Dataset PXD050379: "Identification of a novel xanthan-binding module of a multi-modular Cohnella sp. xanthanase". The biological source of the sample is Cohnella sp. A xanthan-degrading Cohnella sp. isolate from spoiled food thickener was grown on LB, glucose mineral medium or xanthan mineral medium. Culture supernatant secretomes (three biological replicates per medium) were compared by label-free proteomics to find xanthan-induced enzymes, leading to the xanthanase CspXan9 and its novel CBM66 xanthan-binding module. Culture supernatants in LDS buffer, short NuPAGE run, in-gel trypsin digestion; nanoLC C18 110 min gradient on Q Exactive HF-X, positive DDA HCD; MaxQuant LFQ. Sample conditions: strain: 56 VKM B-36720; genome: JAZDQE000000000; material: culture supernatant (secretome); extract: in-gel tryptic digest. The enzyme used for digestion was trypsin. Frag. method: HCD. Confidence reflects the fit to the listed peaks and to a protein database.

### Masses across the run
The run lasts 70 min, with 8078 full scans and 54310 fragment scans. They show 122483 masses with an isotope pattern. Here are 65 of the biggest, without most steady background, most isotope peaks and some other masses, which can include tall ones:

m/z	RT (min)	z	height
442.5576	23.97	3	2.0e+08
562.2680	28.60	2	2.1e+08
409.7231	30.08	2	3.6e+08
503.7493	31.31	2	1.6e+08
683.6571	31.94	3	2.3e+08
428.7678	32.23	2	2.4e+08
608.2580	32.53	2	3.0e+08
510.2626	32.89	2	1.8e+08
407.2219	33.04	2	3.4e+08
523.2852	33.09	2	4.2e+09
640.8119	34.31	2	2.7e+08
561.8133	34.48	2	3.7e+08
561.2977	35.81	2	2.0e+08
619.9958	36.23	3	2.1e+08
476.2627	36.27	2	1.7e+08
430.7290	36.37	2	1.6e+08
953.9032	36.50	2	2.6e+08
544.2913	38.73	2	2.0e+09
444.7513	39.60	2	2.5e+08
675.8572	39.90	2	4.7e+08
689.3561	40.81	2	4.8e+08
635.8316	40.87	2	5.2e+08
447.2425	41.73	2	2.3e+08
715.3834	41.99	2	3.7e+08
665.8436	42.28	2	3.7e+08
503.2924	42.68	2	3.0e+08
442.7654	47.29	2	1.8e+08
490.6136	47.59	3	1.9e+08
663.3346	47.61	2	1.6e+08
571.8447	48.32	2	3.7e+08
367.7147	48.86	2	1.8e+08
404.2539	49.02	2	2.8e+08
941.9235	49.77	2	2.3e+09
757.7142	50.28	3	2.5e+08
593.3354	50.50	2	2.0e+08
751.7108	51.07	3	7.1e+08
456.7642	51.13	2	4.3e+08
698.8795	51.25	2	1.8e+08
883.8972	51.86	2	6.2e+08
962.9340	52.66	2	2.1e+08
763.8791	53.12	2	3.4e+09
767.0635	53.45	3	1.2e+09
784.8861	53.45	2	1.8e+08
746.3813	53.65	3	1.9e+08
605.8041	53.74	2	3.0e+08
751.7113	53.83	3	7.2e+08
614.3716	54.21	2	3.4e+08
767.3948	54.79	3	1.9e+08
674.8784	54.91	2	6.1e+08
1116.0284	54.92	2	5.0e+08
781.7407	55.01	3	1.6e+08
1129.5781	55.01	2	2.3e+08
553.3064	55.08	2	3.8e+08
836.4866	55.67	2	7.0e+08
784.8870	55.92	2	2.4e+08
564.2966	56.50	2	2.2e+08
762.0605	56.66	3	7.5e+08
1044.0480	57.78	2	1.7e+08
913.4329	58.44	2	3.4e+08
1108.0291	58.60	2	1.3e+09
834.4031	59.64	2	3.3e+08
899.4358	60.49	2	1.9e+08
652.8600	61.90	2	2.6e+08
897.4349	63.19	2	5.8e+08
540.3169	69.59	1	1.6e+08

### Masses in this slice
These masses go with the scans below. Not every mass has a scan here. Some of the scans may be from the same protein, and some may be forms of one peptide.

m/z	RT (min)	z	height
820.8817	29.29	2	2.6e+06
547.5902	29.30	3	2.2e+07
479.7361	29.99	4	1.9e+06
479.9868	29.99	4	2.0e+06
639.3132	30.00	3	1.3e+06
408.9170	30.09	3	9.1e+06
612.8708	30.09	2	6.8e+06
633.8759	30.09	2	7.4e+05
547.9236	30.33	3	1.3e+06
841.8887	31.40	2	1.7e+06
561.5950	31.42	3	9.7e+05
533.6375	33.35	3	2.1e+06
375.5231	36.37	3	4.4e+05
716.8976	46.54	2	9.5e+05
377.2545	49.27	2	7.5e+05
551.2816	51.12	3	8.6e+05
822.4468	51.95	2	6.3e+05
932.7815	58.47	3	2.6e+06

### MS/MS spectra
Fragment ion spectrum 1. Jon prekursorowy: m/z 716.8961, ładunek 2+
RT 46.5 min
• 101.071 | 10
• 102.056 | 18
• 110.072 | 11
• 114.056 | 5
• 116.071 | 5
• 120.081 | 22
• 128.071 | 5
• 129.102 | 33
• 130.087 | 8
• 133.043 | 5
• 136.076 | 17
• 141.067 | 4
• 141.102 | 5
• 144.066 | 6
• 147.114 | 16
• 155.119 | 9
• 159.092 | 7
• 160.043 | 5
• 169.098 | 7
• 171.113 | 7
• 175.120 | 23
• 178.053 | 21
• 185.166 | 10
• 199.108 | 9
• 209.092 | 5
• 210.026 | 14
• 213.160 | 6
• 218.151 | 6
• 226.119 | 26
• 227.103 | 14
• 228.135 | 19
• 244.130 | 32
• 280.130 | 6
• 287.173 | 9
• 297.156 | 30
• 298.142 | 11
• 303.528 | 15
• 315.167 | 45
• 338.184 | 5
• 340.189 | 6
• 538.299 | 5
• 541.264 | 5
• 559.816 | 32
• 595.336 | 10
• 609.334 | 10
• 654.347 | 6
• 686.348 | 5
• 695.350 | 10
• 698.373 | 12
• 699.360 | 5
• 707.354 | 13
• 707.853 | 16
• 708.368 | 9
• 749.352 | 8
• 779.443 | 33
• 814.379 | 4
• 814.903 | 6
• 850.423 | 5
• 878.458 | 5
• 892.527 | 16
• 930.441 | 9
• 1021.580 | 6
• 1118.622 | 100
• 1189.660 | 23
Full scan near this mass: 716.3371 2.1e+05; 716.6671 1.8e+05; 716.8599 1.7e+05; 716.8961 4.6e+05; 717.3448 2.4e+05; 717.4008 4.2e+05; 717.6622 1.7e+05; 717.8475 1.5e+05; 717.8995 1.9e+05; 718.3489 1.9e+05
Top candidate: DKAPEIGLATVYR - 99%
Source protein: Fur family transcriptional regulator (KB449_10565, A0ABT6TEZ2, Cohnella hashimotonis)
What each peak is:
102.06,E immonium
136.08,Y immonium
141.10,AP-CO internal
169.10,AP internal
171.11,IG internal
175.12,y1
226.12,b2-H2O
227.10,b2-NH3
244.13,b2
287.17,a3
297.16,b3-H2O
298.14,b3-NH3
315.17,b3
338.18,y2
340.19,PEI internal
538.30,y4
541.26,b5
559.82,y10^2+
595.34,y11^2+
609.33,y5
654.35,b6
779.44,y7
878.46,b9-NH3
892.53,y8
1118.62,y10
1189.66,y11

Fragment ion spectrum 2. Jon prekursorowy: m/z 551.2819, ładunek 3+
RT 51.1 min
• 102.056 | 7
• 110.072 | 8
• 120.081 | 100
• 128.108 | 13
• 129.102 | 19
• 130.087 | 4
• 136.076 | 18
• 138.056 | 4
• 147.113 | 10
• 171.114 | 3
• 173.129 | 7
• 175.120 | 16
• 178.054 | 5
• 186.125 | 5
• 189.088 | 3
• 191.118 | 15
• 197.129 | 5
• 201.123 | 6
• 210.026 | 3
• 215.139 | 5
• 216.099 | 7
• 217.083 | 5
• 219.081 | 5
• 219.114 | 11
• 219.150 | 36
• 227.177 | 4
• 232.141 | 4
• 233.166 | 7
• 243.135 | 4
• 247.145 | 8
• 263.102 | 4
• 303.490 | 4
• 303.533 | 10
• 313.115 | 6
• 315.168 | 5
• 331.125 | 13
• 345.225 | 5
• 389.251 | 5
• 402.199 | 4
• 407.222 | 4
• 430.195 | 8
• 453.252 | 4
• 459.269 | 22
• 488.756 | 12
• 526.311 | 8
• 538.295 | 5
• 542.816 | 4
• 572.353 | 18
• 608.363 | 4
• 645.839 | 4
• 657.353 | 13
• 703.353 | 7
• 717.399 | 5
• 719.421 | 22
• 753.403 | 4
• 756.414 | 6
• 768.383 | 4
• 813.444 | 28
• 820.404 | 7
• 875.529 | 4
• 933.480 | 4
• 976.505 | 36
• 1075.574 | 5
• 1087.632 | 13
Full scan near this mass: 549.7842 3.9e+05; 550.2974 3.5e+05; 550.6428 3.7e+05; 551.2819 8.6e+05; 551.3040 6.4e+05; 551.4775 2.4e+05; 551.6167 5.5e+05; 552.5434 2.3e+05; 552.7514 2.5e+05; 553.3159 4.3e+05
Top candidate: VFDTNVYGVMHTIR - 99%
Source protein: SDR family oxidoreductase (KB449_28745, A0ABT6TQ44, Cohnella hashimotonis)
What each peak is:
110.07,H immonium
120.08,F immonium
136.08,Y immonium
175.12,y1
186.13,y3-H2O^2+
189.09,DT-CO internal
197.13,TI-H2O internal
215.14,TI internal
216.10,TN internal
217.08,DT internal
219.15,a2
247.15,b2
263.10,FD internal
313.12,DTN-H2O internal
315.17,TNV internal
331.13,DTN internal
389.25,y3
407.22,y7^2+
430.20,DTNV internal
488.76,y8^2+
526.31,y4
538.30,y9^2+
645.84,y11^2+
657.35,y5
703.35,y12^2+
756.41,y6
813.44,y7
976.51,y8
1075.57,y9

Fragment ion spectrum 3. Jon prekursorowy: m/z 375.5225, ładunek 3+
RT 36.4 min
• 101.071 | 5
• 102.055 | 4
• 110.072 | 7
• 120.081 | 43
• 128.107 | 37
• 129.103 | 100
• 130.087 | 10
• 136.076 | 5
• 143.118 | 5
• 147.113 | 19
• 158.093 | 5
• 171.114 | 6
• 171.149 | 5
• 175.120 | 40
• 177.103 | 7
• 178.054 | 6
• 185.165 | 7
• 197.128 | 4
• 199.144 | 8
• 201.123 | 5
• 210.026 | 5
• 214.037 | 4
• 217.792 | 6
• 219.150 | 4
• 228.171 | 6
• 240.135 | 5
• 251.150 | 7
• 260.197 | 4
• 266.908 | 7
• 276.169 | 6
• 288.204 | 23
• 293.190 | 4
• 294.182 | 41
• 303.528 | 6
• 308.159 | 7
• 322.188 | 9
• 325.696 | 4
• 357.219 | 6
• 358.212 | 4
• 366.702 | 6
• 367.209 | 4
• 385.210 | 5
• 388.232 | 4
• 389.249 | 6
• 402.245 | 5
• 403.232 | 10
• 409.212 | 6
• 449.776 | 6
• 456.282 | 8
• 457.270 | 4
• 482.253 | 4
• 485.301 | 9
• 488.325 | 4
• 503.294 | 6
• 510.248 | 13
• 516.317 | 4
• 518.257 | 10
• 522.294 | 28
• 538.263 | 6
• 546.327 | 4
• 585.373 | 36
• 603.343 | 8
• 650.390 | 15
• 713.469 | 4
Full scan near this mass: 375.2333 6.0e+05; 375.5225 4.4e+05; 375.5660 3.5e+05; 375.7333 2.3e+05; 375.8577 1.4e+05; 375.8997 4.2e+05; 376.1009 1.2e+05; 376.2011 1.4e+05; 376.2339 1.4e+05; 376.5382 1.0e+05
Top candidate: LHAMGPDDLR - 95%
Source protein: Pitrilysin family protein (KB449_14385, A0ABT6TH41, Cohnella hashimotonis)
What each peak is:
110.07,H immonium
158.09,y1-NH3
175.12,y1
251.15,b2
288.20,y2
308.16,y5^2+
322.19,b3
403.23,y3
482.25,a5
510.25,b5
518.26,y4

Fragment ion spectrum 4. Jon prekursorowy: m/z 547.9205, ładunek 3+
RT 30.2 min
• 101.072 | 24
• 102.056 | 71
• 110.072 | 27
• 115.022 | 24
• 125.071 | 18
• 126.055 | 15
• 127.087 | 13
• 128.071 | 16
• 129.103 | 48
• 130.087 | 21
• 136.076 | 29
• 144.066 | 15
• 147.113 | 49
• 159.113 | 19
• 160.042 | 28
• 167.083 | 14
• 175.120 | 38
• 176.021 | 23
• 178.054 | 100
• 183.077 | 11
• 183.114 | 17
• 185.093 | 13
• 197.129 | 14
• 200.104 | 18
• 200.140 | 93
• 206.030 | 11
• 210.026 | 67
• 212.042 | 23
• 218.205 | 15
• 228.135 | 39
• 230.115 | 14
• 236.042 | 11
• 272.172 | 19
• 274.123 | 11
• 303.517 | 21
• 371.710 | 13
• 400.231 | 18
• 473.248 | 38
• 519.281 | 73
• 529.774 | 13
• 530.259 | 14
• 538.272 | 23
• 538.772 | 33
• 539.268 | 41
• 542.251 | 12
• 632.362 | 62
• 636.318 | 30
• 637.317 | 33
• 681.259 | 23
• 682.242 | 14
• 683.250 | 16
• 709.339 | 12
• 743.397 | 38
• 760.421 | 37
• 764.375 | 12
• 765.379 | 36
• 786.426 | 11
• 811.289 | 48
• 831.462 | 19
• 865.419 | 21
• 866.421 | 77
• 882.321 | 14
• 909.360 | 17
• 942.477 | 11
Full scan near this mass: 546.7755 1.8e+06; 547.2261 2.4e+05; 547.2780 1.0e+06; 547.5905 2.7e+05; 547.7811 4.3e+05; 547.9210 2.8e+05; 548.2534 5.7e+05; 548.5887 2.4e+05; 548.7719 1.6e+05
Top candidate: AHDENN[Deamidated]EAQIGDTVK - 55%; alternatively AHDEN[Deamidated]NEAQIGDTVK - 35%
The fragments leave the site open.
Source protein: Small ribosomal subunit protein uS17 (rpsQ, A0ABT6T992, Cohnella hashimotonis)
What each peak is under the best match:
101.07,Q immonium
102.06,E immonium
110.07,H immonium
129.10,y1-H2O
130.09,y1-NH3
147.11,y1
371.71,y7-H2O^2+
519.28,y5
538.27,y10^2+
542.25,precursor-NH3^3+
632.36,y6
682.24,b6
743.40,y7-NH3
760.42,y7
811.29,b7
831.46,y8
882.32,b8

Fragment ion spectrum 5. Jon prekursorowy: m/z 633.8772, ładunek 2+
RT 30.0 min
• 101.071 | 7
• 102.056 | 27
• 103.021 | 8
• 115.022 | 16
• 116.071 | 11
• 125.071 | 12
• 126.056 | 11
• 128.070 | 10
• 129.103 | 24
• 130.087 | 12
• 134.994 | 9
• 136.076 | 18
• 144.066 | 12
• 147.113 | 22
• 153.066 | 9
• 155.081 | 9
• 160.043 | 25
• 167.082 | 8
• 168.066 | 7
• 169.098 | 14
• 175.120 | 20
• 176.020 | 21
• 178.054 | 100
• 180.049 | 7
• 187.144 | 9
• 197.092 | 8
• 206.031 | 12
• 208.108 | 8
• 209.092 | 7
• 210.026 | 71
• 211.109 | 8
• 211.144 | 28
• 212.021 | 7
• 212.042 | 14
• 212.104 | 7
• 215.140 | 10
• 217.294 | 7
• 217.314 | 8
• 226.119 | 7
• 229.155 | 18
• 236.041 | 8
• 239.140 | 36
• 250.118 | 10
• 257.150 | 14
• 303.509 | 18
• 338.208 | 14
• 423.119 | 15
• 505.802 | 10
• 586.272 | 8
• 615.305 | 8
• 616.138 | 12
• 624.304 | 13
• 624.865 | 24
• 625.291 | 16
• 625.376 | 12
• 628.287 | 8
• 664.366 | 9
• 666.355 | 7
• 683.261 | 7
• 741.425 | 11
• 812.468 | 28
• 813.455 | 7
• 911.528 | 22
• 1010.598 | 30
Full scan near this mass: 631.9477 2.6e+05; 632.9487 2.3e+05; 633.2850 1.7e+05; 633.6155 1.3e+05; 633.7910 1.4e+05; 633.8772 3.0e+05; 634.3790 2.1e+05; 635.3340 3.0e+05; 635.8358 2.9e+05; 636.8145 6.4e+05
Top candidate: [Acetyl]-TIVVAVETHKK - 75%; alternatively another sequence or form - 25%
Source protein: Small ribosomal subunit protein uS17 (rpsQ, A0ABT6T992, Cohnella hashimotonis), if the peptide is right
What each peak is:
102.06,E immonium
116.07,a1
129.10,y1-H2O
130.09,y1-NH3
144.07,b1
147.11,y1
229.16,a2
239.14,b2-H2O
257.15,b2
338.21,b3-H2O
505.80,y9^2+
624.87,precursor-H2O^2+
741.43,y6
812.47,y7
911.53,y8
1010.60,y9

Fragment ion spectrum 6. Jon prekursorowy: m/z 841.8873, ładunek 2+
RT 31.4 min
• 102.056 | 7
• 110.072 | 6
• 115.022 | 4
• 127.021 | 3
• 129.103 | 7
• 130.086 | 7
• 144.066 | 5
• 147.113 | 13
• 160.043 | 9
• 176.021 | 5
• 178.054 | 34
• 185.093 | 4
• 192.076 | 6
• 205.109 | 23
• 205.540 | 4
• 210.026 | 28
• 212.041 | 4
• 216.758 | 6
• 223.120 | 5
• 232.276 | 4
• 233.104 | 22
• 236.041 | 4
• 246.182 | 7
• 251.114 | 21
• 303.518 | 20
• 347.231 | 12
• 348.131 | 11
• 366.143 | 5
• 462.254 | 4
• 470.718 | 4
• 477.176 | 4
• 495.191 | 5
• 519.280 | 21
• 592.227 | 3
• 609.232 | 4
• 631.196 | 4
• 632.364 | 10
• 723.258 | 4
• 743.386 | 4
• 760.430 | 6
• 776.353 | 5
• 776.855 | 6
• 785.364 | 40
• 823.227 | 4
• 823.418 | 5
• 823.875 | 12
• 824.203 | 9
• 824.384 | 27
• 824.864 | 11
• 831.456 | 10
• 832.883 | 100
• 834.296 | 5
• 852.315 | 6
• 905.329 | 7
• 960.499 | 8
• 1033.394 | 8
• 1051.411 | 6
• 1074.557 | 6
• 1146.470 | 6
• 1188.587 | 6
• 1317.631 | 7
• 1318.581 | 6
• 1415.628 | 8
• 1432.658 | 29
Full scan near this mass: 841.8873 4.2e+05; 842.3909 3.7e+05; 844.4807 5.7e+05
Top candidate: [Acetyl]-AHDENNEAQIGDTVK - 85%; alternatively another sequence or form - 15%
Source protein: Small ribosomal subunit protein uS17 (rpsQ, A0ABT6T992, Cohnella hashimotonis)
What each peak is:
102.06,E immonium
110.07,H immonium
129.10,y1-H2O
130.09,y1-NH3
147.11,y1
223.12,a2
233.10,b2-H2O
246.18,y2
251.11,b2
347.23,y3
348.13,b3-H2O
366.14,b3
462.25,y4
477.18,b4-H2O
495.19,b4
519.28,y5
609.23,b5
632.36,y6
743.39,y7-NH3
760.43,y7
776.35,y14-H2O^2+
776.86,y14-NH3^2+
785.36,y14^2+
831.46,y8
832.88,precursor-H2O^2+
834.30,b7-H2O
852.32,b7
905.33,b8-H2O
960.50,y9
1033.39,b9-H2O
1051.41,b9
1074.56,y10
1146.47,b10-H2O
1188.59,y11
1317.63,y12
1415.63,y13-NH3
1432.66,y13

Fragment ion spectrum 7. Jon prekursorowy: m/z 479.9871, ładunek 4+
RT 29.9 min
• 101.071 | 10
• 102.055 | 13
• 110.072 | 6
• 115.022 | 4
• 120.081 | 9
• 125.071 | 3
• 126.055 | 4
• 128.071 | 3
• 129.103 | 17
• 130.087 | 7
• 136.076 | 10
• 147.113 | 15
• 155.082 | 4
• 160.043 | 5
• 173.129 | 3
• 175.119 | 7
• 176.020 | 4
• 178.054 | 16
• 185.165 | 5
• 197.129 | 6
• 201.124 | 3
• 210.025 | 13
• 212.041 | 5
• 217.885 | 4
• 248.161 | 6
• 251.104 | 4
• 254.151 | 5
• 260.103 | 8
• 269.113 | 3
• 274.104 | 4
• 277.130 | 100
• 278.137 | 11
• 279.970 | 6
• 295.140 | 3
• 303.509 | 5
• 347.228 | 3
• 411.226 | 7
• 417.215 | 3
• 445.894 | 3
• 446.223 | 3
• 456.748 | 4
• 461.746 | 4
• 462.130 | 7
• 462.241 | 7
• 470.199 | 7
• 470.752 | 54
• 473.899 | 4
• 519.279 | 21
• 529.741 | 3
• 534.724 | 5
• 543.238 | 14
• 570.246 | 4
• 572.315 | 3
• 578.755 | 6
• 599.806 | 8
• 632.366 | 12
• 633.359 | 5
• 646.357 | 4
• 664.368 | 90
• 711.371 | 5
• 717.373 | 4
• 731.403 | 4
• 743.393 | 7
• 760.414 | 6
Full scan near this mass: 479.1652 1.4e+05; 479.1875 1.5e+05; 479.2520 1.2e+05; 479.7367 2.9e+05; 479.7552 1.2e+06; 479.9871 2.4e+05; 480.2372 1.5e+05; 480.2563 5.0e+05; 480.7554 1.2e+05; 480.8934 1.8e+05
Top candidate: FKAHDENNEAQIGDTVK picked at isotope +1 - 90%
Source protein: Small ribosomal subunit protein uS17 (rpsQ, A0ABT6T992, Cohnella hashimotonis)
What each peak is:
101.07,Q immonium
102.06,E immonium
110.07,H immonium
120.08,F immonium
129.10,y1-H2O
130.09,y1-NH3
147.11,y1
347.23,y3
470.20,b8-NH3^2+
519.28,y5
534.72,b9-NH3^2+
543.24,b9^2+
570.25,b10-NH3^2+
578.76,b10^2+
632.37,y6
743.39,y7-NH3
760.41,y7

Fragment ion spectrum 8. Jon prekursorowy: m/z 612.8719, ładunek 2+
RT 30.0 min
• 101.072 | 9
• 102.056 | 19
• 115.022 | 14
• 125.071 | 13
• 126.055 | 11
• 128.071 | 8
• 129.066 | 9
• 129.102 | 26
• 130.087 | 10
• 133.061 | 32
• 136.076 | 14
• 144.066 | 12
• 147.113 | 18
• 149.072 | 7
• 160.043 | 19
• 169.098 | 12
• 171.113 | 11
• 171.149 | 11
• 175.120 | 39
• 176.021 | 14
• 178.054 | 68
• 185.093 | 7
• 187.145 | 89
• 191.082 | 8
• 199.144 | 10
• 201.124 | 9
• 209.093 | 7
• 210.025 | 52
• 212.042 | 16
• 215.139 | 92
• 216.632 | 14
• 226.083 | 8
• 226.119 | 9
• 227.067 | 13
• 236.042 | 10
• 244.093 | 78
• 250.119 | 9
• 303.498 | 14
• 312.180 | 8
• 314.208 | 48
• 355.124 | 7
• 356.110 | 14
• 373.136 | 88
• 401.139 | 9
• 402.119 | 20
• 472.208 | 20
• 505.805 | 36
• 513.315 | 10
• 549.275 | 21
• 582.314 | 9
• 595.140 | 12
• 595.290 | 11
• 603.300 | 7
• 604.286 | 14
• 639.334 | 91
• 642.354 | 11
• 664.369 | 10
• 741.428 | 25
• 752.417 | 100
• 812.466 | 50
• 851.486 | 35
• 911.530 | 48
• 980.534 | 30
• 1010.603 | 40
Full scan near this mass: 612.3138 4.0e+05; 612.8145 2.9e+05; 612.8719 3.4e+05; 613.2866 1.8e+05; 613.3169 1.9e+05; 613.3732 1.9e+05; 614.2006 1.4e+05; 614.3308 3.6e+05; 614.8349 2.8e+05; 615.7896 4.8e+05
Top candidate: TIVVAVETHKK - 99%
Source protein: Small ribosomal subunit protein uS17 (rpsQ, A0ABT6T992, Cohnella hashimotonis)
What each peak is:
102.06,E immonium
129.10,y1-H2O
130.09,y1-NH3
147.11,y1
187.15,a2
215.14,b2
314.21,b3
505.81,y9^2+
513.32,y4
642.35,y5
741.43,y6
812.47,y7
911.53,y8
1010.60,y9

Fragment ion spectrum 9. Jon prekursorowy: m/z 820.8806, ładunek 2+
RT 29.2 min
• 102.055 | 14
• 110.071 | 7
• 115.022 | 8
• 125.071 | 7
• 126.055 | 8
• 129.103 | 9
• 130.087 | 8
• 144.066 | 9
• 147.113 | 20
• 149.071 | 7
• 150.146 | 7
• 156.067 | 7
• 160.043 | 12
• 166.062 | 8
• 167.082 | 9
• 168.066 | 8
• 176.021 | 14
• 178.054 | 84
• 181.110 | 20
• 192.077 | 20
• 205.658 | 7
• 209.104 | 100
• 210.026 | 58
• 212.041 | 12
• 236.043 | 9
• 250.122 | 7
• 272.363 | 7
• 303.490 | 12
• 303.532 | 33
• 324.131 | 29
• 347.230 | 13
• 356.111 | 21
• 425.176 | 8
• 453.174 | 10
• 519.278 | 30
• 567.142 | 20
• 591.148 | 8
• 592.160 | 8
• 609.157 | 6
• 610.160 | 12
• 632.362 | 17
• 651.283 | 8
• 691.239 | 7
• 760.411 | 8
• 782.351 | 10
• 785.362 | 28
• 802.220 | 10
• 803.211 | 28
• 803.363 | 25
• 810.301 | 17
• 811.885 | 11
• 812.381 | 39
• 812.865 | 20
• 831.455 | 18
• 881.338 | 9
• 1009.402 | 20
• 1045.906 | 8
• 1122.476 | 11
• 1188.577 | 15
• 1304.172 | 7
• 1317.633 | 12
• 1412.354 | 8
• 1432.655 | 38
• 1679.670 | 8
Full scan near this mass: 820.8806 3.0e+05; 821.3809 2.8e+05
Relative to scan 6, the neutral mass is about 42.01 Da lighter. Recurring here: that scan's y3, y5, y6, y8, y11, y12, y13 and y14^2+. Shifted by that mass: that scan's b2 to 209.10, b3 to 324.13, b4 to 453.17, b7 to 810.30, b9 to 1009.40.
Top candidate: AHDENNEAQIGDTVK - 99%
Source protein: Small ribosomal subunit protein uS17 (rpsQ, A0ABT6T992, Cohnella hashimotonis)
What each peak is:
102.06,E immonium
110.07,H immonium
129.10,y1-H2O
130.09,y1-NH3
147.11,y1
181.11,a2
209.10,b2
324.13,b3
347.23,y3
425.18,a4
453.17,b4
519.28,y5
632.36,y6
760.41,y7
785.36,y14^2+
810.30,b7
811.89,precursor-H2O^2+
831.46,y8
881.34,b8
1009.40,b9
1122.48,b10
1188.58,y11
1317.63,y12
1432.66,y13

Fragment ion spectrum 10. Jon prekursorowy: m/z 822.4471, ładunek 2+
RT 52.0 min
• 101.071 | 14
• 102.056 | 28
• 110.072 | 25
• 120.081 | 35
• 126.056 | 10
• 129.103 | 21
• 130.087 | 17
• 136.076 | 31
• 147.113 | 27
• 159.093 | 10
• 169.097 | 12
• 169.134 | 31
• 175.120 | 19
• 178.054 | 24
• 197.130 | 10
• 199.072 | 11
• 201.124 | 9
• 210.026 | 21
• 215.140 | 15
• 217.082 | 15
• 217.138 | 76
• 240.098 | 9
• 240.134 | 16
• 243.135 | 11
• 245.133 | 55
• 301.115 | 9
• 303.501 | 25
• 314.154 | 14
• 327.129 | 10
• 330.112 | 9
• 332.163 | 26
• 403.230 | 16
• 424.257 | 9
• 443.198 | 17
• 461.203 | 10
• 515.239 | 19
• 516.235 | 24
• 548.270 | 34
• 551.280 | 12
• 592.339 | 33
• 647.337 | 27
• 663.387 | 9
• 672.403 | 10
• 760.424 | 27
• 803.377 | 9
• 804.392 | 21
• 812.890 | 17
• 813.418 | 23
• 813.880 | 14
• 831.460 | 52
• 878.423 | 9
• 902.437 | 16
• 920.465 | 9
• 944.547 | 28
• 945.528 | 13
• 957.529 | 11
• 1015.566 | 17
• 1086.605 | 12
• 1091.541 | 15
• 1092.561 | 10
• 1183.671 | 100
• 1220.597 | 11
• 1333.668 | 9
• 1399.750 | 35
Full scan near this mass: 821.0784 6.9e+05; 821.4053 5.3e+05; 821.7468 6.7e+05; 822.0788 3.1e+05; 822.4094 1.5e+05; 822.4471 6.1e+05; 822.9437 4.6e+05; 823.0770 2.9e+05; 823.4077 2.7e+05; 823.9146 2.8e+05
Top candidate: IMSQ[Deamidated]PAALALVGSQEK - 90%
Source protein: Pitrilysin family protein (KB449_14385, A0ABT6TH41, Cohnella hashimotonis)
What each peak is:
101.07,Q immonium
102.06,E immonium
129.10,y1-H2O
130.09,y1-NH3
147.11,y1
169.10,PA internal
199.07,SQ[Deamidated]-H2O internal
217.08,SQ[Deamidated] internal
217.14,a2
240.13,PAA internal
245.13,b2
314.15,b3-H2O
332.16,b3
424.26,PAALA internal
443.20,b4-H2O
461.20,b4
548.27,y5
592.34,y12^2+
647.34,y6
760.42,y7
813.42,b8
831.46,y8
944.55,y9
1015.57,y10
1086.61,y11
1183.67,y12
1399.75,y14

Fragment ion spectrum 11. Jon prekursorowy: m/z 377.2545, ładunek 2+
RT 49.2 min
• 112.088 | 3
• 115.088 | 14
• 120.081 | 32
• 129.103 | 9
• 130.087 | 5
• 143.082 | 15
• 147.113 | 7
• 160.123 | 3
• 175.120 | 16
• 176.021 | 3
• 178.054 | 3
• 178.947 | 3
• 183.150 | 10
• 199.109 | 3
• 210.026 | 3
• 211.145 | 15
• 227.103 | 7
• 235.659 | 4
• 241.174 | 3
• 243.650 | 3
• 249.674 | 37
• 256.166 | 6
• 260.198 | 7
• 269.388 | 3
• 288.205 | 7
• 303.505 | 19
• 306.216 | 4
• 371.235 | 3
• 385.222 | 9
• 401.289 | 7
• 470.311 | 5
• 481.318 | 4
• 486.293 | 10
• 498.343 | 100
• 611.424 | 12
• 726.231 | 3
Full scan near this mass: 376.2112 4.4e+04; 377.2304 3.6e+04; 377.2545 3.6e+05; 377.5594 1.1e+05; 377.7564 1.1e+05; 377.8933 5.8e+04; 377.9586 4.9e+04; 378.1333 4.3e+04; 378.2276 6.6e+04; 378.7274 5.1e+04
Top candidate: AALPLLR - 90%; alternatively AALPILR - 5%
The sequence fits with Ile and with Leu.
Source protein: SDR family oxidoreductase (KB449_28745, A0ABT6TQ44, Cohnella hashimotonis)
What each peak is under the best match:
112.09,R-NH3 immonium
115.09,a2
143.08,b2
175.12,y1
183.15,LP-CO internal
211.15,LP internal
249.67,y4^2+
256.17,b3
288.21,y2
306.22,y5^2+
401.29,y3
481.32,y4-NH3
498.34,y4
611.42,y5

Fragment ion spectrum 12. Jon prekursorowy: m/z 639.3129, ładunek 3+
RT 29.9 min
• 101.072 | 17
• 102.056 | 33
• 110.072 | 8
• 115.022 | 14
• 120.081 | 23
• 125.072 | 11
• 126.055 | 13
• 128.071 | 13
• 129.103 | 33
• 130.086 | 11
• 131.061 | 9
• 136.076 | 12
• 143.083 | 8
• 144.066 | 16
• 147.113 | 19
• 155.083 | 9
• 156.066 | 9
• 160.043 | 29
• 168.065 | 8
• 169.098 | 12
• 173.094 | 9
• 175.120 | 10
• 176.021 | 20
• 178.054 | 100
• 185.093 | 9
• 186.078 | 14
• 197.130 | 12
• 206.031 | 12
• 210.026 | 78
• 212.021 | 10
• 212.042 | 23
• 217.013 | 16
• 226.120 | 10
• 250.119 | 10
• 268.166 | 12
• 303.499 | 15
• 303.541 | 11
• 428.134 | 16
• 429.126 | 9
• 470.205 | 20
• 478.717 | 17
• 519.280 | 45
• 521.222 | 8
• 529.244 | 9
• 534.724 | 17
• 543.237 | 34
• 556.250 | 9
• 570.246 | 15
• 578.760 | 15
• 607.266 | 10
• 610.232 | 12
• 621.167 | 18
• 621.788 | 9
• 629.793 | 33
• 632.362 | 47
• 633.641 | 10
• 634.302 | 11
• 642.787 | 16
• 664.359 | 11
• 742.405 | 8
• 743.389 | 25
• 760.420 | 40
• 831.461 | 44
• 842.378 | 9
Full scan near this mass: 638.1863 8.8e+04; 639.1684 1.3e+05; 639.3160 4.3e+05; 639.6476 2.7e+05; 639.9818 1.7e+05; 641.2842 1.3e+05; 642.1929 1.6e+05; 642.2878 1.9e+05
Against scan 9, the neutral mass is about 275.17 Da heavier. The peaks in common include scan 9's y1, y5, y6, y7 and y8.
Top candidate: FKAHDENNEAQIGDTVK - 90%
Source protein: Small ribosomal subunit protein uS17 (rpsQ, A0ABT6T992, Cohnella hashimotonis)
What each peak is:
101.07,Q immonium
102.06,E immonium
110.07,H immonium
120.08,F immonium
129.10,y1-H2O
130.09,y1-NH3
147.11,y1
470.21,b8-NH3^2+
478.72,b8^2+
519.28,y5
534.72,b9-NH3^2+
543.24,b9^2+
570.25,b10-NH3^2+
578.76,b10^2+
632.36,y6
633.64,precursor-NH3^3+
642.79,b11^2+
742.41,y7-H2O
743.39,y7-NH3
760.42,y7
831.46,y8
842.38,b7

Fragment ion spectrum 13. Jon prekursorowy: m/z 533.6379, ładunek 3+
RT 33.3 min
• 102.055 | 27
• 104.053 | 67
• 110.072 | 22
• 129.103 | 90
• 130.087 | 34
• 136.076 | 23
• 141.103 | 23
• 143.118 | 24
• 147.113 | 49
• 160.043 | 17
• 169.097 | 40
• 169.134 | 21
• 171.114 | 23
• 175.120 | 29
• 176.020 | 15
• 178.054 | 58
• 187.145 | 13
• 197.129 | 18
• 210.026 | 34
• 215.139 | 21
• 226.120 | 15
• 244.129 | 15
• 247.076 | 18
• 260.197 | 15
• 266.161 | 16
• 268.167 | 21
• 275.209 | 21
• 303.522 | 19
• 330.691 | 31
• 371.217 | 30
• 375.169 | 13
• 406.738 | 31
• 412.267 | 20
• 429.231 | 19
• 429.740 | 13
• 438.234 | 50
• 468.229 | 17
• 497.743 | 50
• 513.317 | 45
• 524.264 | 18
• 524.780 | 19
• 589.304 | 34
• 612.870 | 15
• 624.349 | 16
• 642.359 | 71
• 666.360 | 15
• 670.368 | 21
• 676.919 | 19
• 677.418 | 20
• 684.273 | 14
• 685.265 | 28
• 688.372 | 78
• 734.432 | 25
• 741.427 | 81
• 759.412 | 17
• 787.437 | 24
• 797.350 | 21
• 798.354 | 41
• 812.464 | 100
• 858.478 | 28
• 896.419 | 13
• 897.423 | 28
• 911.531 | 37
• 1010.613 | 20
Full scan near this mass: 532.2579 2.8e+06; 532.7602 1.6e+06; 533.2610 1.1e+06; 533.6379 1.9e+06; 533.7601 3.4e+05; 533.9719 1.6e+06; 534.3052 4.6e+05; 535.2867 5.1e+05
Against scan 8, this peptide measures about 374.16 Da heavier. Shared peaks include that scan's y1, y4, y5, y6, y7 and y8. Moved by the same mass: scan 8's b2 to 589.30 (b5 here), b3 to 688.37 (b6 here).
Top candidate: MDKTIVVAVETHKK - 99%
Source protein: Small ribosomal subunit protein uS17 (rpsQ, A0ABT6T992, Cohnella hashimotonis)
What each peak is:
102.06,E immonium
104.05,M immonium
110.07,H immonium
129.10,y1-H2O
130.09,y1-NH3
143.12,VA-CO internal
147.11,y1
171.11,VA internal
187.15,TI-CO internal
197.13,TI-H2O internal
215.14,TI internal
244.13,DK internal
247.08,b2
266.16,HK internal
275.21,y2
371.22,y6^2+
375.17,b3
406.74,y7^2+
412.27,y3
429.74,b8^2+
513.32,y4
589.30,b5
612.87,y11^2+
624.35,y5-H2O
642.36,y5
670.37,b6-H2O
676.92,y12^2+
677.42,y12^2+ 13C
688.37,b6
734.43,y13^2+
741.43,y6
787.44,b7
812.46,y7
858.48,b8
911.53,y8

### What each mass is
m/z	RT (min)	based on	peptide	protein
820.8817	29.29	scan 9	AHDENNEAQIGDTVK	rpsQ
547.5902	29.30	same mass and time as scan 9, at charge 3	AHDENNEAQIGDTVK	rpsQ
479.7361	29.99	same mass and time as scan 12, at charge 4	FKAHDENNEAQIGDTVK	rpsQ
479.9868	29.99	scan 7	FKAHDENNEAQIGDTVK picked at isotope +1	rpsQ
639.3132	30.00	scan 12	FKAHDENNEAQIGDTVK	rpsQ
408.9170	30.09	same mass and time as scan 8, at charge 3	TIVVAVETHKK	rpsQ
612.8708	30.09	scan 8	TIVVAVETHKK	rpsQ
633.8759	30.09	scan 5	[Acetyl]-TIVVAVETHKK (uncertain)	rpsQ, if the peptide is right
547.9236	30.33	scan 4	AHDENN[Deamidated]EAQIGDTVK (site uncertain)	rpsQ
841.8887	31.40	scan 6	[Acetyl]-AHDENNEAQIGDTVK	rpsQ
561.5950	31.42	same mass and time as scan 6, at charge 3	[Acetyl]-AHDENNEAQIGDTVK	rpsQ
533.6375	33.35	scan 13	MDKTIVVAVETHKK	rpsQ
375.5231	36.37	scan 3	LHAMGPDDLR	Pitrilysin family protein (A0ABT6TH41)
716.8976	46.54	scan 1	DKAPEIGLATVYR	Fur family transcriptional regulator (A0ABT6TEZ2)
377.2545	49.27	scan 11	AALPLLR	SDR family oxidoreductase (A0ABT6TQ44)
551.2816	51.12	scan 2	VFDTNVYGVMHTIR	SDR family oxidoreductase (A0ABT6TQ44)
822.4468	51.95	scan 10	IMSQ[Deamidated]PAALALVGSQEK	Pitrilysin family protein (A0ABT6TH41)
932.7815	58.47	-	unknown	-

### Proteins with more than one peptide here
- Scans 2 and 11: 2 peptides of SDR family oxidoreductase (KB449_28745, A0ABT6TQ44, Cohnella hashimotonis). These scans cover residues 102-122 of its 280 residues.
- Scans 3 and 10: 2 peptides of Pitrilysin family protein (KB449_14385, A0ABT6TH41, Cohnella hashimotonis). These scans cover residues 162-171 and 390-405 of its 426 residues.
- Scans 4, 6, 7, 8, 9, 12 and 13: 4 peptides of Small ribosomal subunit protein uS17 (rpsQ, A0ABT6T992, Cohnella hashimotonis). These scans cover residues 19-32 and 46-62 of its 87 residues. Scan 5 may belong here too.